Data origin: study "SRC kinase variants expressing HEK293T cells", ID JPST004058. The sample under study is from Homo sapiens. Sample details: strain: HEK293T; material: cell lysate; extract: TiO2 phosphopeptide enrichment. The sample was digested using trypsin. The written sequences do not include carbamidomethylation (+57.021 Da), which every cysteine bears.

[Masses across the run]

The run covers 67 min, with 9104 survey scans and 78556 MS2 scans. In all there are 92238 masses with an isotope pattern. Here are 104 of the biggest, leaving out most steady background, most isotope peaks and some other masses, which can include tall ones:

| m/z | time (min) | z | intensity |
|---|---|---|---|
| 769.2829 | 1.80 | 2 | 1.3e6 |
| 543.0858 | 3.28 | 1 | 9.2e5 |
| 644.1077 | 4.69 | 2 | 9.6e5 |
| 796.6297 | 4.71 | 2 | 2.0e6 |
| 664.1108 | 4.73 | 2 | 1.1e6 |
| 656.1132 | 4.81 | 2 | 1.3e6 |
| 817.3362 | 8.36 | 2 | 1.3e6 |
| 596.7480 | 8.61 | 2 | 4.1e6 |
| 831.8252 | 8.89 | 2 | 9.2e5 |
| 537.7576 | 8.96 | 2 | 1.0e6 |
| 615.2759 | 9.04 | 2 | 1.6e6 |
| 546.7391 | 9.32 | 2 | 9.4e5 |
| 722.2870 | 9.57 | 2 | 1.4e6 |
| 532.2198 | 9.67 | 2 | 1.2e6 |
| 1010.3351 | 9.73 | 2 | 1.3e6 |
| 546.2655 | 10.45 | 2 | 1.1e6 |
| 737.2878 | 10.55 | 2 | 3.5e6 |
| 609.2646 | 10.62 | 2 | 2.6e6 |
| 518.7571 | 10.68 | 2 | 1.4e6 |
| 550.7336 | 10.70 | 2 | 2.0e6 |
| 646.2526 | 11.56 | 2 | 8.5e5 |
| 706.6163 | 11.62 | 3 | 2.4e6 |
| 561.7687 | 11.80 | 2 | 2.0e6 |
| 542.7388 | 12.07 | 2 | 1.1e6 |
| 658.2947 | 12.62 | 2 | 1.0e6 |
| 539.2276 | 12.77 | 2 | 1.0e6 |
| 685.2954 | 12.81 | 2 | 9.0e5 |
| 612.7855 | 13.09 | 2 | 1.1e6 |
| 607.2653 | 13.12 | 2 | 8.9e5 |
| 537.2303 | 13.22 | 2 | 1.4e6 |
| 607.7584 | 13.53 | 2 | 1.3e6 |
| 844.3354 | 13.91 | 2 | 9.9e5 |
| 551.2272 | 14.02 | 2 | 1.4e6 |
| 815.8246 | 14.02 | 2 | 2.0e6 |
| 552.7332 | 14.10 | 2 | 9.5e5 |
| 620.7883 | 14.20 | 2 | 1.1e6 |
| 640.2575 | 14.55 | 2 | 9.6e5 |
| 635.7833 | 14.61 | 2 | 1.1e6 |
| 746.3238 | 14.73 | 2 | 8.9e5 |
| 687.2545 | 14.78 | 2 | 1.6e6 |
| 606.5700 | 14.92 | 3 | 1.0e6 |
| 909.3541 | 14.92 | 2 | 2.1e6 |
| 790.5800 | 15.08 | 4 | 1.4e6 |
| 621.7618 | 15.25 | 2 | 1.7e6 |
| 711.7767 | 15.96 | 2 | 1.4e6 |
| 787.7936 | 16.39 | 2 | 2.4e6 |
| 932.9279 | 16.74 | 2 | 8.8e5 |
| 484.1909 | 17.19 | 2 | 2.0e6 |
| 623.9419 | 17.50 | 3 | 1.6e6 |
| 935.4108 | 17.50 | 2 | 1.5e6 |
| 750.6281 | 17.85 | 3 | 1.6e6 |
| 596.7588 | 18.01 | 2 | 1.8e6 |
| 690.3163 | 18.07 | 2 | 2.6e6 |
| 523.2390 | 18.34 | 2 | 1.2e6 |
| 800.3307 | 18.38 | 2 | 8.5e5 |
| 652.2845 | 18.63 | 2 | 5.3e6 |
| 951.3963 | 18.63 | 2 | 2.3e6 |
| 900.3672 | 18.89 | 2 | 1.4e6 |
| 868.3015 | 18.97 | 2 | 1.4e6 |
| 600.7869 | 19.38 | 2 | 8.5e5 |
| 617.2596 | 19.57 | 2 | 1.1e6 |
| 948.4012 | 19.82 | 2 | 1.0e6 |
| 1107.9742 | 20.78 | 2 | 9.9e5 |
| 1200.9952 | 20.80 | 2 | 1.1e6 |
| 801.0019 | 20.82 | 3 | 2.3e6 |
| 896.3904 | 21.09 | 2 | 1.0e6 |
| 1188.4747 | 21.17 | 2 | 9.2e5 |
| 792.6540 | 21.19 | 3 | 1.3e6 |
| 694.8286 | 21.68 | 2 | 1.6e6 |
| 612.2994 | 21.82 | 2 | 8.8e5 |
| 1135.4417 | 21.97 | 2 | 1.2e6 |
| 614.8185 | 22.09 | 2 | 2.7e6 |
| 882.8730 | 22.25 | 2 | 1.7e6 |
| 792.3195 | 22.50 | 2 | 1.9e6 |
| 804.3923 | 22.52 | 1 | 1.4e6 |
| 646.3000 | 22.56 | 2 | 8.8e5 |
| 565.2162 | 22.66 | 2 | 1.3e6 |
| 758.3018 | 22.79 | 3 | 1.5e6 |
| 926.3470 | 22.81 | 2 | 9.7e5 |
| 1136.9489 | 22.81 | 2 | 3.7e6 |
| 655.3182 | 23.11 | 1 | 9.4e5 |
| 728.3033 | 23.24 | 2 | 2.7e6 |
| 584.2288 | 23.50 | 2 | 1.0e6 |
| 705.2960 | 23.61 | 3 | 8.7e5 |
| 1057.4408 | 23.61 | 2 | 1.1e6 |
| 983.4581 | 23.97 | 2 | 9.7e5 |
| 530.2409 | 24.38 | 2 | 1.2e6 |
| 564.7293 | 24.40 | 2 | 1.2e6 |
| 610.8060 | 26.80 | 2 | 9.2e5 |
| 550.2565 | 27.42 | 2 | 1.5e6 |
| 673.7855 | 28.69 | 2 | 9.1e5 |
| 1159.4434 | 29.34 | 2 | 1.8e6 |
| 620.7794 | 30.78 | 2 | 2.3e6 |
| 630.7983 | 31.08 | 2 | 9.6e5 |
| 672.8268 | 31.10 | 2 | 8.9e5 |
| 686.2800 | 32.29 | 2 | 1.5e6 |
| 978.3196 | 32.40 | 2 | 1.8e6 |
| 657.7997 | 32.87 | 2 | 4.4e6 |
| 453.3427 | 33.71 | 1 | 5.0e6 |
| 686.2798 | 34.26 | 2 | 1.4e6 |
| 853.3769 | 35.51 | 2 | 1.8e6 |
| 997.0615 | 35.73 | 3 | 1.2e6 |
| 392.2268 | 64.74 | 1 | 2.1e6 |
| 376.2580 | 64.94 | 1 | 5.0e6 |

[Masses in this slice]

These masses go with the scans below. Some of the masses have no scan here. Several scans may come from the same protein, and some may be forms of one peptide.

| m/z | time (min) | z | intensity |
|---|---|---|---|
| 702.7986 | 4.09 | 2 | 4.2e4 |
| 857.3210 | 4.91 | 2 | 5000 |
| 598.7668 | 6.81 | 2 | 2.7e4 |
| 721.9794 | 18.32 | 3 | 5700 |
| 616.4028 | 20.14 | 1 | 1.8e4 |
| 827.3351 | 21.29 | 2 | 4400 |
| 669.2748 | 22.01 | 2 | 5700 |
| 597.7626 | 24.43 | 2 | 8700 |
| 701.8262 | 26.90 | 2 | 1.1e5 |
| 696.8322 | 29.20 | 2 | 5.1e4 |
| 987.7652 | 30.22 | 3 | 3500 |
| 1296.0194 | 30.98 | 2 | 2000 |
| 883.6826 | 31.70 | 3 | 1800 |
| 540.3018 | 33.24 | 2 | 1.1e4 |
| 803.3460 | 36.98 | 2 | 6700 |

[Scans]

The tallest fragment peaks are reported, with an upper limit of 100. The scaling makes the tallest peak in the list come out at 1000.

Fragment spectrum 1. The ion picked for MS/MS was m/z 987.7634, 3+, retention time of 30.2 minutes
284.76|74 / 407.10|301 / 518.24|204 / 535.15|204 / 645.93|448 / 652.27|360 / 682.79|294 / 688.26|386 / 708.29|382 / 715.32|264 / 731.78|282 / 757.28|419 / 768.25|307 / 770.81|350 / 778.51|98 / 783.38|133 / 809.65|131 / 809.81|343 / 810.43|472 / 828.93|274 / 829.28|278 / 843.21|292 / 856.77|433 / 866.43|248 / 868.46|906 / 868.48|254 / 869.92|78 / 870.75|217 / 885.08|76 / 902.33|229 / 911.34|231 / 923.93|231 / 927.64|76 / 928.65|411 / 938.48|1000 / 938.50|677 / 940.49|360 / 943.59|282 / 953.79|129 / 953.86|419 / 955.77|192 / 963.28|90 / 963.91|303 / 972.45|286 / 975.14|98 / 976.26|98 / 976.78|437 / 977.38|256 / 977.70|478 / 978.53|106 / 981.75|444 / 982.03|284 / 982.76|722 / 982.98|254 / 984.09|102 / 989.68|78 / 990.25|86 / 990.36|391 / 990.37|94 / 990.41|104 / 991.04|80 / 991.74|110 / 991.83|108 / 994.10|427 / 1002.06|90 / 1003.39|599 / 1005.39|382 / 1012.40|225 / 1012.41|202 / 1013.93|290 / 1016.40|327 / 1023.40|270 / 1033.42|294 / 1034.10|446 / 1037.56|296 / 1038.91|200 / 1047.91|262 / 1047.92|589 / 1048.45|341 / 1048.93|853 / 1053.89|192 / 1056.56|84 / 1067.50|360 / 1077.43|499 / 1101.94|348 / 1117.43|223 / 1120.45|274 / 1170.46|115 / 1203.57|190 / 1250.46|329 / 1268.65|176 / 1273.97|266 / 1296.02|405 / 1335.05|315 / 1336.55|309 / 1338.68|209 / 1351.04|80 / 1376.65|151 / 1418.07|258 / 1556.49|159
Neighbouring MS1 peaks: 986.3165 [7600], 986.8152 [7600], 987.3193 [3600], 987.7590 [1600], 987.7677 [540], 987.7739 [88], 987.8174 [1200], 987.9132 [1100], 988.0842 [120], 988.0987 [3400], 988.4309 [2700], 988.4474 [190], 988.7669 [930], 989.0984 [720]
Peptide: LTRY(ph)SQGDDDGSSSSGGSSVAGSQSTLFK (0.45); else LTRYS(ph)QGDDDGSSSSGGSSVAGSQSTLFK (0.25); else LT(ph)RYSQGDDDGSSSSGGSSVAGSQSTLFK (0.05); else LTRYSQGDDDGS(ph)SSSGGSSVAGSQSTLFK (0.05); else something else (0.20)
What each peak is (top candidate): 810.43 [y(7)]; 938.50 [y(9)]; 1037.56 [y(10)]; 1268.65 [y(13)]; 1296.02 [y(26)^2]; 688.26 [b(12)^2]; 731.78 [b(13)^2]; 1012.40 [b(20)^2]; 1047.91 [b(21)^2]; 809.81 [b(15)-H2O^2]; 953.86 [b(19)-H2O^2]; 1003.39 [b(20)-H2O^2]; 1038.91 [b(21)-H2O^2]; 981.75 [p-H2O^3]

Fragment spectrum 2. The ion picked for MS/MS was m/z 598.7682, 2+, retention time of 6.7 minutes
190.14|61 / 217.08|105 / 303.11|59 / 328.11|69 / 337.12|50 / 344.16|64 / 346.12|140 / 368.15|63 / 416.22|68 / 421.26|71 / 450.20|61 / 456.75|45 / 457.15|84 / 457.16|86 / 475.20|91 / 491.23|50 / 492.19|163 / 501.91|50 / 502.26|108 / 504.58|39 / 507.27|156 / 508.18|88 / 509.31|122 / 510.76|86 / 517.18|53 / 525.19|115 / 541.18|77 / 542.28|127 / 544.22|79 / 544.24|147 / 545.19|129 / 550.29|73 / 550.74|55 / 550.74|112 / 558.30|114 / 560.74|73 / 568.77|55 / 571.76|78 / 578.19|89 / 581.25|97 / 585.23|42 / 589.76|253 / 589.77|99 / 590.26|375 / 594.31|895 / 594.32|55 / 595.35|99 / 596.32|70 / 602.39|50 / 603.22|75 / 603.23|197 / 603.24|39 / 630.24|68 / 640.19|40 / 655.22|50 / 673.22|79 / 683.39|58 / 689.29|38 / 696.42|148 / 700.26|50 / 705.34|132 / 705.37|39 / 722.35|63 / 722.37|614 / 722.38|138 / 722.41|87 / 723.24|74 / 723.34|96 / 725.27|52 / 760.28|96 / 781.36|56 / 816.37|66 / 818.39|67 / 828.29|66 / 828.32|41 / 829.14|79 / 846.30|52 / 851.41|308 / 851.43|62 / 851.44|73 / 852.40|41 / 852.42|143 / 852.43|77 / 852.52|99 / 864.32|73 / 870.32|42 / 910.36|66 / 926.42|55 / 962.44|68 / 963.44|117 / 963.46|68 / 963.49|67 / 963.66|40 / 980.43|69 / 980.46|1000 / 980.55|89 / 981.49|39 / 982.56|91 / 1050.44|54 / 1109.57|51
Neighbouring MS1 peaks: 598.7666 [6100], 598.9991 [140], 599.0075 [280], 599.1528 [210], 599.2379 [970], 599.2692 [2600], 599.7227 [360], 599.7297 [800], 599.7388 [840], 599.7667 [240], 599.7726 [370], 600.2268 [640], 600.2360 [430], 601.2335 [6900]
Peptide: SEEEQSSSSVK (0.99)
What each peak is: 507.27 [y(5)]; 594.31 [y(6)]; 722.37 [y(7)]; 851.41 [y(8)]; 980.46 [y(9)]; 217.08 [b(2)]; 346.12 [b(3)]; 603.23 [b(5)]; 864.32 [b(8)]; 1050.44 [b(10)]; 705.34 [y(7)-NH3]; 962.44 [y(9)-H2O]; 963.44 [y(9)-NH3]; 328.11 [b(3)-H2O]; 457.15 [b(4)-H2O]; 673.22 [b(6)-NH3]; 760.28 [b(7)-NH3]; 846.30 [b(8)-H2O]; 589.77 [p-H2O^2]; 590.26 [p-NH3^2]

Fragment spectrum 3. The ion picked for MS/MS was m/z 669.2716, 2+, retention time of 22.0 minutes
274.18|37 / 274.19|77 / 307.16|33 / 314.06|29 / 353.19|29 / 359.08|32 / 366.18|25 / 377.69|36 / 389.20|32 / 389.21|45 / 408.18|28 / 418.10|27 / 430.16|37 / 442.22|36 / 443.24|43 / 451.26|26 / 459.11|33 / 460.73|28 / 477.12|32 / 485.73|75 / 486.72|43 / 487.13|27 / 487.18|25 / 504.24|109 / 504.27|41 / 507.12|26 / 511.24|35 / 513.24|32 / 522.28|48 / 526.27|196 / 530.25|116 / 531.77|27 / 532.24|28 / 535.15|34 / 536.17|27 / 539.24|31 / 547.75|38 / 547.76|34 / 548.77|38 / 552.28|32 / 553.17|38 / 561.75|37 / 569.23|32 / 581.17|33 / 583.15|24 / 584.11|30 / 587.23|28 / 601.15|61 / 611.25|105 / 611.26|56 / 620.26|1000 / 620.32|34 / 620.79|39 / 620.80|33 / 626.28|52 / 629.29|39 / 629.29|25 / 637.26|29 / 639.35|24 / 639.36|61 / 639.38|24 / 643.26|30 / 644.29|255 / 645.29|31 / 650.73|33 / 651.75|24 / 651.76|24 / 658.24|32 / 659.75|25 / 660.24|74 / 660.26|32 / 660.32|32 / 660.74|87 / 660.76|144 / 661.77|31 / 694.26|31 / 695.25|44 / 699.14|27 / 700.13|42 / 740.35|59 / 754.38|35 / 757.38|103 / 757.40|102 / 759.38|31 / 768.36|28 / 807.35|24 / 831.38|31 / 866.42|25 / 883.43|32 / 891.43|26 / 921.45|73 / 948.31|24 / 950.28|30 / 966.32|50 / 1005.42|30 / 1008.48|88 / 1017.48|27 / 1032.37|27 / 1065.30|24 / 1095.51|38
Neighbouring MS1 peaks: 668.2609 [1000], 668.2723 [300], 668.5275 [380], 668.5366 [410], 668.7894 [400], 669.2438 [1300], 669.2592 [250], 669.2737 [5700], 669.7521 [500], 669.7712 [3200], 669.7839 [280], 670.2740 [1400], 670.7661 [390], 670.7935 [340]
Peptide: Y(ph)SSYLNSHMR (0.95)
What each peak is: 530.25 [y(4)]; 644.29 [y(5)]; 757.38 [y(6)]; 460.73 [y(7)^2]; 504.24 [y(8)^2]; 547.75 [y(9)^2]; 418.10 [b(3)]; 581.17 [b(4)]; 694.26 [b(5)]; 1032.37 [b(8)]; 626.28 [y(5)-H2O]; 740.35 [y(6)-NH3]; 539.24 [y(9)-NH3^2]; 660.26 [p-H2O^2]; 660.76 [p-NH3^2]

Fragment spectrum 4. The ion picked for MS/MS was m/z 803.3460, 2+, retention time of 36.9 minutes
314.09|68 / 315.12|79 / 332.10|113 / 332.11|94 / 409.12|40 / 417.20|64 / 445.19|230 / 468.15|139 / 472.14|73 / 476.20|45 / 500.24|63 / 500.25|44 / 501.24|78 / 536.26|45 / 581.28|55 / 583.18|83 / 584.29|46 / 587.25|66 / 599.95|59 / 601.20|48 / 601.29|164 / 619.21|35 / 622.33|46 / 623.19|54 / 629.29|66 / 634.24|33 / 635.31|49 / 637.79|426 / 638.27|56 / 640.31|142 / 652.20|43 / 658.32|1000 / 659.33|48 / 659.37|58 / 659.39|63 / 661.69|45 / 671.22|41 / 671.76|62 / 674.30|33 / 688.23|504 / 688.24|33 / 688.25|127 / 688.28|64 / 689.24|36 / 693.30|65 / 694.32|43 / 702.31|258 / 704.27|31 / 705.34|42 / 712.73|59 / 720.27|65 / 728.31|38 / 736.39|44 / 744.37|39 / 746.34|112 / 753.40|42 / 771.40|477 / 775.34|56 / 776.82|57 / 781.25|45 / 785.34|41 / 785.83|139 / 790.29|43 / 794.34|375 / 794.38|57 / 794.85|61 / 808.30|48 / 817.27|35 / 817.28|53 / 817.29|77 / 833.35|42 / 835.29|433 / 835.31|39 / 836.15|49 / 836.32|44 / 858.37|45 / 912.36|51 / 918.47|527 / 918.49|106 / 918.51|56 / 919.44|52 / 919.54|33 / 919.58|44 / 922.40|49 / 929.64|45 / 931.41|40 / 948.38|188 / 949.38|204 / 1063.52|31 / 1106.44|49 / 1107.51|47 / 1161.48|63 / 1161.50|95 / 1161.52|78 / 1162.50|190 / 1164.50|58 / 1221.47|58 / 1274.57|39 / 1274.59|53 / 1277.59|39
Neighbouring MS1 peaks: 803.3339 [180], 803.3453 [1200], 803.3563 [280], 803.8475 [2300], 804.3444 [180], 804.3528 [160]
Peptide: DSELY(ph)FLGTDTHK (0.99)
What each peak is: 500.25 [y(4)]; 601.29 [y(5)]; 658.32 [y(6)]; 771.40 [y(7)]; 918.47 [y(8)]; 1161.50 [y(9)]; 1274.59 [y(10)]; 637.79 [y(10)^2]; 702.31 [y(11)^2]; 332.11 [b(3)]; 445.19 [b(4)]; 688.23 [b(5)]; 835.29 [b(6)]; 948.38 [b(7)]; 1106.44 [b(9)]; 1221.47 [b(10)]; 640.31 [y(6)-H2O]; 753.40 [y(7)-H2O]; 693.30 [y(11)-H2O^2]; 314.09 [b(3)-H2O]; 817.28 [b(6)-H2O]; 417.20 [a(4)]; 794.34 [p-H2O^2]; 949.38 [b(7)+i]

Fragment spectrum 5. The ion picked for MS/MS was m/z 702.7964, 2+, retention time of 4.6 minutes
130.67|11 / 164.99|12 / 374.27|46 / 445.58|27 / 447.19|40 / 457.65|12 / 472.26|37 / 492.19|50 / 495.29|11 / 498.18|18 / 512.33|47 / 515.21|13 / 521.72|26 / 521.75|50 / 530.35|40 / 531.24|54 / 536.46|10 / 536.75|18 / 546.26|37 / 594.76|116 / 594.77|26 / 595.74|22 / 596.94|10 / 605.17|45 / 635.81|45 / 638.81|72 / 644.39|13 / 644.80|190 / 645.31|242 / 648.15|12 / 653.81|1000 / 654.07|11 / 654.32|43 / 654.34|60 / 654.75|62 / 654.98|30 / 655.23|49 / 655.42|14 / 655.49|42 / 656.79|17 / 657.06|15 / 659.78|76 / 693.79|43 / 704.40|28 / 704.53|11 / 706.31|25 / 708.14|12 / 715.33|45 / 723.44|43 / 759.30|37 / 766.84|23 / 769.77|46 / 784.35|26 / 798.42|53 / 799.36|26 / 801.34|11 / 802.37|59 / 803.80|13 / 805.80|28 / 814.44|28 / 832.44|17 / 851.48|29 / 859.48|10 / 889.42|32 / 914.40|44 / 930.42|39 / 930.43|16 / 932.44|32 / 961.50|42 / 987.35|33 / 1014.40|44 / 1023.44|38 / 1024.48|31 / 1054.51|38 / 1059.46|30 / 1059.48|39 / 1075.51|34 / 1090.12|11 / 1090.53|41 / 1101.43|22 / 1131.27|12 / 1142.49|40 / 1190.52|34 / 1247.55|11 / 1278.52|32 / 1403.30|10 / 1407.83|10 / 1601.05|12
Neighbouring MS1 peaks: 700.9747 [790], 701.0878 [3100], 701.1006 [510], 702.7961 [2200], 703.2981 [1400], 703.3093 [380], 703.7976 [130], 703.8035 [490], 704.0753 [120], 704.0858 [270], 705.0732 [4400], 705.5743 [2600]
Against scan 2, the neutral mass is about 208.06 Da heavier. Shifted by that mass: that scan's y(5) to 715.33 (y(6) here), y(6) to 802.37 (y(7) here), y(7) to 930.43 (y(8) here), y(8) to 1059.48 (y(9) here).
Peptide: SEEEQSSSS(ph)VKK (0.55); else SEEEQSSS(ph)SVKK (0.25); else SEEEQSS(ph)SSVKK (0.20)
What each peak is (top candidate): 374.27 [y(3)]; 715.33 [y(6)]; 802.37 [y(7)]; 930.43 [y(8)]; 1059.48 [y(9)]; 594.76 [y(10)^2]; 704.40 [y(7)-H3PO4]; 784.35 [y(7)-H2O]; 832.44 [y(8)-H3PO4]; 961.50 [y(9)-H3PO4]; 521.72 [y(9)-NH3^2]; 1090.53 [y(10)-H3PO4]; 653.81 [p-H3PO4^2]; 693.79 [p-H2O^2]

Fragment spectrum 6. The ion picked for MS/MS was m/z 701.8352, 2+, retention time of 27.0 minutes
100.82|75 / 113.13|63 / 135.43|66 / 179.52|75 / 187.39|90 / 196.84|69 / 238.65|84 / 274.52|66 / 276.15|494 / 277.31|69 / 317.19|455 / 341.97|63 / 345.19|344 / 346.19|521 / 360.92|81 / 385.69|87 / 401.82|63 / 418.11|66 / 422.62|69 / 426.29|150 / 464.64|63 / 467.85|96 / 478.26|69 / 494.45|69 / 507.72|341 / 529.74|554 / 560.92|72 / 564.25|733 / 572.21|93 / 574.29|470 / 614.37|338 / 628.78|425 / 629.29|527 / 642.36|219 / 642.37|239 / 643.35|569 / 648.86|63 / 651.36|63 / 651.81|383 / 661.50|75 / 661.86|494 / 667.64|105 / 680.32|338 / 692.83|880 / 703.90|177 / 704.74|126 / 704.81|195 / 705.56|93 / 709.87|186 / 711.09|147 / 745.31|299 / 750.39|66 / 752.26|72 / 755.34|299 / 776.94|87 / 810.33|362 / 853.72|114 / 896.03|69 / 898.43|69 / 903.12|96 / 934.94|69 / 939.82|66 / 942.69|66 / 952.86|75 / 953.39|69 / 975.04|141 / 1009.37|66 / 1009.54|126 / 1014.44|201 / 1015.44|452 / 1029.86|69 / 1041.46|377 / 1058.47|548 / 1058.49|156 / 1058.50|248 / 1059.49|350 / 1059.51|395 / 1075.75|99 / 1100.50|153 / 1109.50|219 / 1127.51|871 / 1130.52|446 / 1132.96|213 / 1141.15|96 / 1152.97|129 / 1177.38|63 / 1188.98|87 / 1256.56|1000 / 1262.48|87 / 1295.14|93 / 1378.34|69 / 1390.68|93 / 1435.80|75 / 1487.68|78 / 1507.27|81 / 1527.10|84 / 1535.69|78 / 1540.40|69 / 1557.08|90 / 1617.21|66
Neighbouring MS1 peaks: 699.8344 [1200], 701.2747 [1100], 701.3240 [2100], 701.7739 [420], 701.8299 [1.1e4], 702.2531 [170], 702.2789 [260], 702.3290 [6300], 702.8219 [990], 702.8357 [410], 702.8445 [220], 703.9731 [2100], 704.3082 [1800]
Peptide: TSRPSIY(ph)ELEK (0.90)
What each peak is: 276.15 [y(2)]; 1058.49 [y(8)]; 529.74 [y(8)^2]; 345.19 [b(3)]; 642.36 [b(6)]; 1014.44 [b(8)]; 507.72 [b(8)^2]; 1127.51 [b(9)]; 564.25 [b(9)^2]; 1256.56 [b(10)]; 628.78 [b(10)^2]; 1041.46 [y(8)-NH3]; 1109.50 [b(9)-H2O]; 317.19 [a(3)]; 692.83 [p-H2O^2]; 629.29 [b(10)^2+i]

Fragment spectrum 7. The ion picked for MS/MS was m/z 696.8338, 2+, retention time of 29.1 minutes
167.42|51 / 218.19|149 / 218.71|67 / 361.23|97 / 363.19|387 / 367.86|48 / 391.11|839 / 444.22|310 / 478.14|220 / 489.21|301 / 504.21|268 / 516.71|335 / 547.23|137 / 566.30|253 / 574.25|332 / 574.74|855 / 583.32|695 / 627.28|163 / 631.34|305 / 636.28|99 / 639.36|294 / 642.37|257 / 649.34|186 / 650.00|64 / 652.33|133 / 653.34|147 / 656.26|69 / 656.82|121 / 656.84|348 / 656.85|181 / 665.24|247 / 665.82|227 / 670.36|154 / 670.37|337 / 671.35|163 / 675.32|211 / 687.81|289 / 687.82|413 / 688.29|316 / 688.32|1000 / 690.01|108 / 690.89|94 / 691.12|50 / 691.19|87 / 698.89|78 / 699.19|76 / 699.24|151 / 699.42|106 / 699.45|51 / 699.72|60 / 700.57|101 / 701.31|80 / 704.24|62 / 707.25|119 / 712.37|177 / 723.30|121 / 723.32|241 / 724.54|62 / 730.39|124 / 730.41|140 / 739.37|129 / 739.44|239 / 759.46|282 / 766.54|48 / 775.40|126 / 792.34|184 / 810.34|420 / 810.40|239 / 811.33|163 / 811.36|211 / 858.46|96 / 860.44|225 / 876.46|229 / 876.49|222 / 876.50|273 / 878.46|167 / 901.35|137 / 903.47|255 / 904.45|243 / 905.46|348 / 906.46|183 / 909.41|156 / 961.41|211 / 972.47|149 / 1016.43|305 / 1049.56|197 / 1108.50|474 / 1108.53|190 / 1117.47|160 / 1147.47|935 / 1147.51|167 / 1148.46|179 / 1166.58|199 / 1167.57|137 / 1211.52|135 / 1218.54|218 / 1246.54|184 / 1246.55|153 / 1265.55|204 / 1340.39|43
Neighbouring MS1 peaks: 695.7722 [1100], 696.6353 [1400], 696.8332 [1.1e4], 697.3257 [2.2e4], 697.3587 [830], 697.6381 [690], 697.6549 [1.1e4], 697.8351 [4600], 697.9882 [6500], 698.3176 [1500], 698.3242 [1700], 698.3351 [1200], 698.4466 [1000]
Peptide: REPTVSSFY(ph)VK (0.99)
What each peak is: 489.21 [y(3)]; 636.28 [y(4)]; 723.32 [y(5)]; 810.34 [y(6)]; 909.41 [y(7)]; 583.32 [b(5)]; 670.36 [b(6)]; 904.45 [b(8)]; 1147.47 [b(9)]; 574.25 [b(9)^2]; 1246.55 [b(10)]; 792.34 [y(6)-H2O]; 1218.54 [y(10)-H2O]; 566.30 [b(5)-NH3]; 652.33 [b(6)-H2O]; 739.37 [b(7)-H2O]; 444.22 [b(8)-NH3^2]; 876.46 [a(8)]; 687.82 [p-H2O^2]; 688.32 [p-NH3^2]; 478.14 [internal-SFY(ph)]

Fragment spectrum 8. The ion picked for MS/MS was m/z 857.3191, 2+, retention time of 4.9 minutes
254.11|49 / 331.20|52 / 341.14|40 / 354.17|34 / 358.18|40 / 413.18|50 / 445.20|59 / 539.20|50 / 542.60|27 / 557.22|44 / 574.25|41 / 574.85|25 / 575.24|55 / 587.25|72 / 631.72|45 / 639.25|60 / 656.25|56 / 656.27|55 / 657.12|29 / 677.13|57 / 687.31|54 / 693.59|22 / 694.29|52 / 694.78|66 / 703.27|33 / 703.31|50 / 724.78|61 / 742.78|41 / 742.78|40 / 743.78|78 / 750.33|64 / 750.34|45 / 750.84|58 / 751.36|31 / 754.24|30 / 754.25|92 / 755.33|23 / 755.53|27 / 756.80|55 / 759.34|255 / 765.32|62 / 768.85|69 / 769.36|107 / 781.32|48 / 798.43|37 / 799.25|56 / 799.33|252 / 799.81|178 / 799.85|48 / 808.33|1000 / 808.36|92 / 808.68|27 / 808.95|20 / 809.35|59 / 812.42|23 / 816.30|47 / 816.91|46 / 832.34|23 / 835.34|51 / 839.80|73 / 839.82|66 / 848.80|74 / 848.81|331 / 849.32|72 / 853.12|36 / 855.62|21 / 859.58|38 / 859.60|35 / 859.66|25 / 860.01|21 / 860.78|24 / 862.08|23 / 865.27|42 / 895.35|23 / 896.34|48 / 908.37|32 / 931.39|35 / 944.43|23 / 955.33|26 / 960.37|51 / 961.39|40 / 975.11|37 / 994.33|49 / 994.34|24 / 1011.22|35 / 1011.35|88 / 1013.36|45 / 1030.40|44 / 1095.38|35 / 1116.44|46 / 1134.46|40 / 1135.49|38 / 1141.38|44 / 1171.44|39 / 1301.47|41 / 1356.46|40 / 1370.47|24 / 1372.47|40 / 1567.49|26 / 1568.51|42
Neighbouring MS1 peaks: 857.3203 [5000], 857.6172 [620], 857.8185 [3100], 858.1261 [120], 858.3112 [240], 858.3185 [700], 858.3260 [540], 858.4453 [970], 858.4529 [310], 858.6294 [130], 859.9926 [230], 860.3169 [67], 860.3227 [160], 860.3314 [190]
Peptide: NDKSEEEQSSS(ph)S(ph)VK (0.70); else NDKSEEEQS(ph)SSS(ph)VK (0.10); else NDKSEEEQSS(ph)SS(ph)VK (0.10)
What each peak is (top candidate): 413.18 [y(3)]; 754.24 [y(6)]; 1011.35 [y(8)]; 1356.46 [y(11)]; 742.78 [y(12)^2]; 358.18 [b(3)]; 445.20 [b(4)]; 574.25 [b(5)]; 832.34 [b(7)]; 1134.46 [b(10)]; 1301.47 [b(11)]; 656.27 [y(6)-H3PO4]; 865.27 [y(7)-NH3]; 994.33 [y(8)-NH3]; 557.22 [b(5)-NH3]; 1030.40 [b(9)-NH3]; 1116.44 [b(10)-H2O]; 1370.47 [b(12)-H3PO4]; 808.33 [p-H3PO4^2]; 848.80 [p-NH3^2]

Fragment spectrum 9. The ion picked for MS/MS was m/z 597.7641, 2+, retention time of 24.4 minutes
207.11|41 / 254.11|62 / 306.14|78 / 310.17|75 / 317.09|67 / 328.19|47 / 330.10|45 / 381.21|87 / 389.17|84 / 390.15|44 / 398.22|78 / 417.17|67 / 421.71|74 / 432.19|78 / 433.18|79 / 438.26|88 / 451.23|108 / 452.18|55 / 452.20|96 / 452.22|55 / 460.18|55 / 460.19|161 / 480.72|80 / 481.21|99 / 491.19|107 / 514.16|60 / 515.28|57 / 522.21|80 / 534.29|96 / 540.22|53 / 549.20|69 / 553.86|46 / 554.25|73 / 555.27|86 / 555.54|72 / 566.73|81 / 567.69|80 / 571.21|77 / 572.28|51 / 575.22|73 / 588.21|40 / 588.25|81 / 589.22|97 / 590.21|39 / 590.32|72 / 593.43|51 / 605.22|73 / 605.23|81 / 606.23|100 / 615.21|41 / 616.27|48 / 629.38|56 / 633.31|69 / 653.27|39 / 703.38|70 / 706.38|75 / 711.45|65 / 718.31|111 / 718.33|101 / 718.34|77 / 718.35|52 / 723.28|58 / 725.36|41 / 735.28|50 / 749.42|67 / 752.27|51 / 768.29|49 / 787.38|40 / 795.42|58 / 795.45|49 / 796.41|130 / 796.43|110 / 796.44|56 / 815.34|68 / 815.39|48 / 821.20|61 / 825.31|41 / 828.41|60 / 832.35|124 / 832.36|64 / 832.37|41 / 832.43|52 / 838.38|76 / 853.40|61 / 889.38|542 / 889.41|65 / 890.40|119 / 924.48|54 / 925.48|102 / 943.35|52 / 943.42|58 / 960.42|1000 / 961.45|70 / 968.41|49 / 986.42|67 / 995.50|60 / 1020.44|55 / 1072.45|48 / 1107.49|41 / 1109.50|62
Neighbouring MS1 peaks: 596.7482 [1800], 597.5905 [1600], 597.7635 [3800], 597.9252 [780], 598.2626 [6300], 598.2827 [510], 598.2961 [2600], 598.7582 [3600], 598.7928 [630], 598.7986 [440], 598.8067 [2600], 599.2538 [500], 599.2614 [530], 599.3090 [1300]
Peptide: SFAGNLNTY(ph)K (0.99)
What each peak is: 390.15 [y(2)]; 491.19 [y(3)]; 605.23 [y(4)]; 718.33 [y(5)]; 832.36 [y(6)]; 889.38 [y(7)]; 960.42 [y(8)]; 480.72 [y(8)^2]; 1107.49 [y(9)]; 554.25 [y(9)^2]; 306.14 [b(3)]; 588.21 [y(4)-NH3]; 815.34 [y(6)-NH3]; 460.19 [b(5)-NH3]; 572.28 [b(6)-H2O]; 787.38 [b(8)-H2O]

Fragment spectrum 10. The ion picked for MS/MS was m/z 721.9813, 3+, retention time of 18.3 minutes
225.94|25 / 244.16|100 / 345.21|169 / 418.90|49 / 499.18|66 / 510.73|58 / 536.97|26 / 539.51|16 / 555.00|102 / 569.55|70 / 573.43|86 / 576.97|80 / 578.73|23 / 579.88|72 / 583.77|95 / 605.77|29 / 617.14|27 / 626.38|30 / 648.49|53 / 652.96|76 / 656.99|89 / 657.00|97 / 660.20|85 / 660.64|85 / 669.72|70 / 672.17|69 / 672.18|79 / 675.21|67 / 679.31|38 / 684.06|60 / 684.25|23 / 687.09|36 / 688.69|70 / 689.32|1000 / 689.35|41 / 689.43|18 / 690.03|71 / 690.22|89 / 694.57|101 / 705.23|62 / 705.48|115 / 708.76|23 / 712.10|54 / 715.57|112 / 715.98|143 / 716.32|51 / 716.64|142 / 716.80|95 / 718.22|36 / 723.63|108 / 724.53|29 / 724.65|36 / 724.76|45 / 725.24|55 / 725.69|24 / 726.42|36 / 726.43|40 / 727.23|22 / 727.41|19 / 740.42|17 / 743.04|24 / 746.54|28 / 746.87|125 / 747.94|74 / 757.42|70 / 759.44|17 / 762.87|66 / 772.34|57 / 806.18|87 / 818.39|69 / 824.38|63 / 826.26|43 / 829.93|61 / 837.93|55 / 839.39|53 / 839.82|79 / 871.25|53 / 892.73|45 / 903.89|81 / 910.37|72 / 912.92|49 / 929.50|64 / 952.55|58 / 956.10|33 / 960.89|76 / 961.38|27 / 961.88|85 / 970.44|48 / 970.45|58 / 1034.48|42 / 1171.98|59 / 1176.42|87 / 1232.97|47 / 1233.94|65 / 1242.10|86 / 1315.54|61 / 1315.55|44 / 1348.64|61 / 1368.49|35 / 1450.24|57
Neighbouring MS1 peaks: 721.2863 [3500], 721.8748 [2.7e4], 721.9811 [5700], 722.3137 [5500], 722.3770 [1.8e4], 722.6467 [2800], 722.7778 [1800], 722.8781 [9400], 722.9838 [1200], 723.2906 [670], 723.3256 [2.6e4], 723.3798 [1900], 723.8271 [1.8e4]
Peptide: S(ph)HSLS(ph)PTHREDGQNITPK (0.75); else S(ph)HS(ph)LSPTHREDGQNITPK (0.05); else SHS(ph)LS(ph)PTHREDGQNITPK (0.05)
What each peak is (top candidate): 244.16 [y(2)]; 345.21 [y(3)]; 757.42 [y(7)]; 746.87 [y(13)^2]; 672.18 [b(5)]; 910.37 [b(15)^2]; 960.89 [b(16)^2]; 689.35 [y(12)-H2O^2]; 837.93 [y(15)-H3PO4^2]; 689.32 [p-H3PO4^3]; 715.98 [p-H2O^3]

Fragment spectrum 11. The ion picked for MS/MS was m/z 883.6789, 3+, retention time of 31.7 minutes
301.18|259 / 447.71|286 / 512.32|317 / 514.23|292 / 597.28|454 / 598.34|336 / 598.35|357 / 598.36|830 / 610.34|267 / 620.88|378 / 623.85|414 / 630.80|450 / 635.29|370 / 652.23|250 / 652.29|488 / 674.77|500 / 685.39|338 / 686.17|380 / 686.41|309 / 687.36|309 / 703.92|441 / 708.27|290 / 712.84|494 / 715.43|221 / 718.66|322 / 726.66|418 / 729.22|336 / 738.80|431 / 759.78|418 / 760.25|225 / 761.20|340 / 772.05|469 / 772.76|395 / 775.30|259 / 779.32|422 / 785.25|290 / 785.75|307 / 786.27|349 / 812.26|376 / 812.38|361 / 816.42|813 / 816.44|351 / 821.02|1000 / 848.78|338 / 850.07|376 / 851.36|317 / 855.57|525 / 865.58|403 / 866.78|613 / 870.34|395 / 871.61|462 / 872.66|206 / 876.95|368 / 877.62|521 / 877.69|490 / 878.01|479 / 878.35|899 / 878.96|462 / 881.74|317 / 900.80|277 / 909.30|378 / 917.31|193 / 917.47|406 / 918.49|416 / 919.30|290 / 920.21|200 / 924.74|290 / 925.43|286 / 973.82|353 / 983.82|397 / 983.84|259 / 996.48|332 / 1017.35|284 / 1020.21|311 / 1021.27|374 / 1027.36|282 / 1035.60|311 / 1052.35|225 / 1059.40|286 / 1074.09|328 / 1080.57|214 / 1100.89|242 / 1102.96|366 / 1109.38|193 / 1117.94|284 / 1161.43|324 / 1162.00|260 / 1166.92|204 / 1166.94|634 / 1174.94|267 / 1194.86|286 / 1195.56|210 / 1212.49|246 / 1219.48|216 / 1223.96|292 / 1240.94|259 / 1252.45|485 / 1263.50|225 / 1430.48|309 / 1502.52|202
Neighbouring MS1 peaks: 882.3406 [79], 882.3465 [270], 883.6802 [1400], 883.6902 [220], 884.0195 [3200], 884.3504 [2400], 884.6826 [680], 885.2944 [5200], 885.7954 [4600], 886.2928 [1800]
Peptide: LDSSEMDHS(ph)ENEDYTMSSPLPGK (0.65); else LDSS(ph)EMDHSENEDYTMSSPLPGK (0.15); else LDS(ph)SEMDHSENEDYTMSSPLPGK (0.05); else something else (0.15)
What each peak is (top candidate): 301.18 [y(3)]; 598.36 [y(6)]; 685.39 [y(7)]; 816.42 [y(8)]; 917.47 [y(9)]; 1195.56 [y(11)]; 1059.40 [y(18)^2]; 785.25 [b(13)^2]; 866.78 [b(14)^2]; 917.31 [b(15)^2]; 1174.94 [b(20)^2]; 1219.48 [y(22)-H3PO4^2]; 973.82 [b(16)-H2O^2]; 1017.35 [b(17)-H2O^2]; 1109.38 [b(19)-H2O^2]; 877.69 [p-H2O^3]; 878.01 [p-NH3^3]; 785.75 [b(13)^2+i]

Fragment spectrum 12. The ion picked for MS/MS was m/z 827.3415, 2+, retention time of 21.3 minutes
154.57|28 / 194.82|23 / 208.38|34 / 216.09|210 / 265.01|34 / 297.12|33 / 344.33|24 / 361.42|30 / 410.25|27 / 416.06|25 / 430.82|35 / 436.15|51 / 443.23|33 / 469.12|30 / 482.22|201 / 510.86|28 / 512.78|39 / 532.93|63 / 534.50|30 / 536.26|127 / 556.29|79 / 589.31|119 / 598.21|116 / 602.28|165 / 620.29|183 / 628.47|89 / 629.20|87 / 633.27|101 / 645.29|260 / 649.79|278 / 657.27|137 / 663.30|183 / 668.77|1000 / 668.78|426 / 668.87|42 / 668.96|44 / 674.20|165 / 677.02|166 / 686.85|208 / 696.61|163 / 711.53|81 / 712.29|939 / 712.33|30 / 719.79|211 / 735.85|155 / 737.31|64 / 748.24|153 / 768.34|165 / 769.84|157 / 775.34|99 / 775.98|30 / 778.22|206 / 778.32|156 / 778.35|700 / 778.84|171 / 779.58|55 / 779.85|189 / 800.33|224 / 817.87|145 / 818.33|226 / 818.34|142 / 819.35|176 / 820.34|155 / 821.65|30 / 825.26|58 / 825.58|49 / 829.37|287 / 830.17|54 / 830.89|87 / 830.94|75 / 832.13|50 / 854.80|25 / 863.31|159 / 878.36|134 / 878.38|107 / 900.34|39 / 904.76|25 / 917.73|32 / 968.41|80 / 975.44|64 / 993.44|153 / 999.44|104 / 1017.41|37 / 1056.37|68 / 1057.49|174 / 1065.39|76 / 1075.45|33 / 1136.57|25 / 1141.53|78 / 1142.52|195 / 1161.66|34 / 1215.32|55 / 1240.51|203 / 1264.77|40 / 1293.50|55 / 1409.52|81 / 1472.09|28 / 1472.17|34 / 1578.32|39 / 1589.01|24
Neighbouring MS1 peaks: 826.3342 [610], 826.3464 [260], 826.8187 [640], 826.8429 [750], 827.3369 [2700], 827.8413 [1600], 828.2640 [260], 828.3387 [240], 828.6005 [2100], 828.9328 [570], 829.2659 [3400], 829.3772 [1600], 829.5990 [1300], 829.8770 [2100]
Peptide: TESPPS(ph)PSSDVEDAR (0.85); else something else (0.15)
What each peak is: 878.38 [y(8)]; 975.44 [y(9)]; 668.78 [y(12)^2]; 712.29 [y(13)^2]; 863.31 [b(8)]; 1065.39 [b(10)]; 1293.50 [b(12)]; 1141.53 [y(11)-H3PO4]; 663.30 [y(13)-H3PO4^2]; 778.35 [p-H3PO4^2]; 818.33 [p-H2O^2]

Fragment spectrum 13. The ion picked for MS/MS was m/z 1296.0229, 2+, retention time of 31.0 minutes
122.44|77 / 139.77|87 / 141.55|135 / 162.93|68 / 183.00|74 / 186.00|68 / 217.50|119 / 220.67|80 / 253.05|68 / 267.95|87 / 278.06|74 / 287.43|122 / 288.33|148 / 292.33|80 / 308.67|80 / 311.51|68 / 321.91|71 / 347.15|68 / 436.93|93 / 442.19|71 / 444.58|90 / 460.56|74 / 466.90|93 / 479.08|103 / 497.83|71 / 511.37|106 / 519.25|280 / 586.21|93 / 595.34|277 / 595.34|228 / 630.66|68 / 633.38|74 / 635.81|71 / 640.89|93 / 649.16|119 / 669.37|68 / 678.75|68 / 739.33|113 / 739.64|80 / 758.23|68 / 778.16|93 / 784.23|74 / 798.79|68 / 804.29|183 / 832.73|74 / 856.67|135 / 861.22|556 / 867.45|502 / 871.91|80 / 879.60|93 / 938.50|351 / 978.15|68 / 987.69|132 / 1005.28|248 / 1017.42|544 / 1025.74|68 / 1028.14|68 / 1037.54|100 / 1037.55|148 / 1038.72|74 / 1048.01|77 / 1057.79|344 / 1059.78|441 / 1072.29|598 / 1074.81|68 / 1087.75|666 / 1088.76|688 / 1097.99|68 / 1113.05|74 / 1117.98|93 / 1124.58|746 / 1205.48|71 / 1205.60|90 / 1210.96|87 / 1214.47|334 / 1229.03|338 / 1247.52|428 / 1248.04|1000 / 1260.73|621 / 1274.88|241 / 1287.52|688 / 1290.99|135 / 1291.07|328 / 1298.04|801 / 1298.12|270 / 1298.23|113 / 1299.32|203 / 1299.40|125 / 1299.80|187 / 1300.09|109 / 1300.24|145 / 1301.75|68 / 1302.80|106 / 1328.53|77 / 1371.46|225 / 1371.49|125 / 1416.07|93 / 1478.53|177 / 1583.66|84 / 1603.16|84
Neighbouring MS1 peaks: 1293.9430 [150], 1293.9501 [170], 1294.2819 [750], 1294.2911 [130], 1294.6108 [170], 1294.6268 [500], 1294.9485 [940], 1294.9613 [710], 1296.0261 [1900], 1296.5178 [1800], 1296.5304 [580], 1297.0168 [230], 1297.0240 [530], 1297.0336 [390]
Peptide: YS(ph)QGDDDGSSSSGGSSVAGSQSTLFK (0.35); else Y(ph)SQGDDDGSSSSGGSSVAGSQSTLFK (0.15); else YSQGDDDGSSSS(ph)GGSSVAGSQSTLFK (0.10); else YSQGDDDGS(ph)SSSGGSSVAGSQSTLFK (0.10); else something else (0.30)
What each peak is (top candidate): 595.34 [y(5)]; 867.45 [y(8)]; 938.50 [y(9)]; 1037.55 [y(10)]; 1124.58 [y(11)]; 1214.47 [y(25)^2]; 861.22 [b(7)]; 1005.28 [b(9)]; 1205.48 [y(25)-H2O^2]; 1287.52 [p-NH3^2]

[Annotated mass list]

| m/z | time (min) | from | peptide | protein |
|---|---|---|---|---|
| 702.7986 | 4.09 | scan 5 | SEEEQSSSS(ph)VKK (site uncertain) | HNRNPC |
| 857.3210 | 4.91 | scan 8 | NDKSEEEQSSS(ph)S(ph)VK (site uncertain) | HNRNPC |
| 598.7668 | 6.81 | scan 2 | SEEEQSSSSVK | HNRNPC |
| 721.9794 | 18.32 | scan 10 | S(ph)HSLS(ph)PTHREDGQNITPK (site uncertain) | CEP112 |
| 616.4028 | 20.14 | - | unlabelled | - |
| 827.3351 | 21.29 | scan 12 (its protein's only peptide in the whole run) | TESPPS(ph)PSSDVEDAR | LZTS2 (rests on one peptide) |
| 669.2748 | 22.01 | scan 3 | Y(ph)SSYLNSHMR | ZNF121 |
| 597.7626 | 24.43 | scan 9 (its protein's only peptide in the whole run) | SFAGNLNTY(ph)K | PFKP (rests on one peptide) |
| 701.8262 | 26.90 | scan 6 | TSRPSIY(ph)ELEK | MAP3K21 |
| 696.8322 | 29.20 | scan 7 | REPTVSSFY(ph)VK | NOC4L |
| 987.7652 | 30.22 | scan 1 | LTRY(ph)SQGDDDGSSSSGGSSVAGSQSTLFK (site uncertain) | SUN2 |
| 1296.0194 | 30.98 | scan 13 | YS(ph)QGDDDGSSSSGGSSVAGSQSTLFK (only a guess) | SUN2, if the peptide is right |
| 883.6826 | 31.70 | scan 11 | LDSSEMDHS(ph)ENEDYTMSSPLPGK (site uncertain) | PDS5B |
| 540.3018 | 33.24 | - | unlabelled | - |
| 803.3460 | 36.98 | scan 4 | DSELY(ph)FLGTDTHK | HMGXB4 |

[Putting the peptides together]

- Scans 2, 5 and 8: 3 peptides of Heterogeneous nuclear ribonucleoproteins C1/C2 (HNRNPC, P07910). These scans cover residues 230-244 of its 306 residues.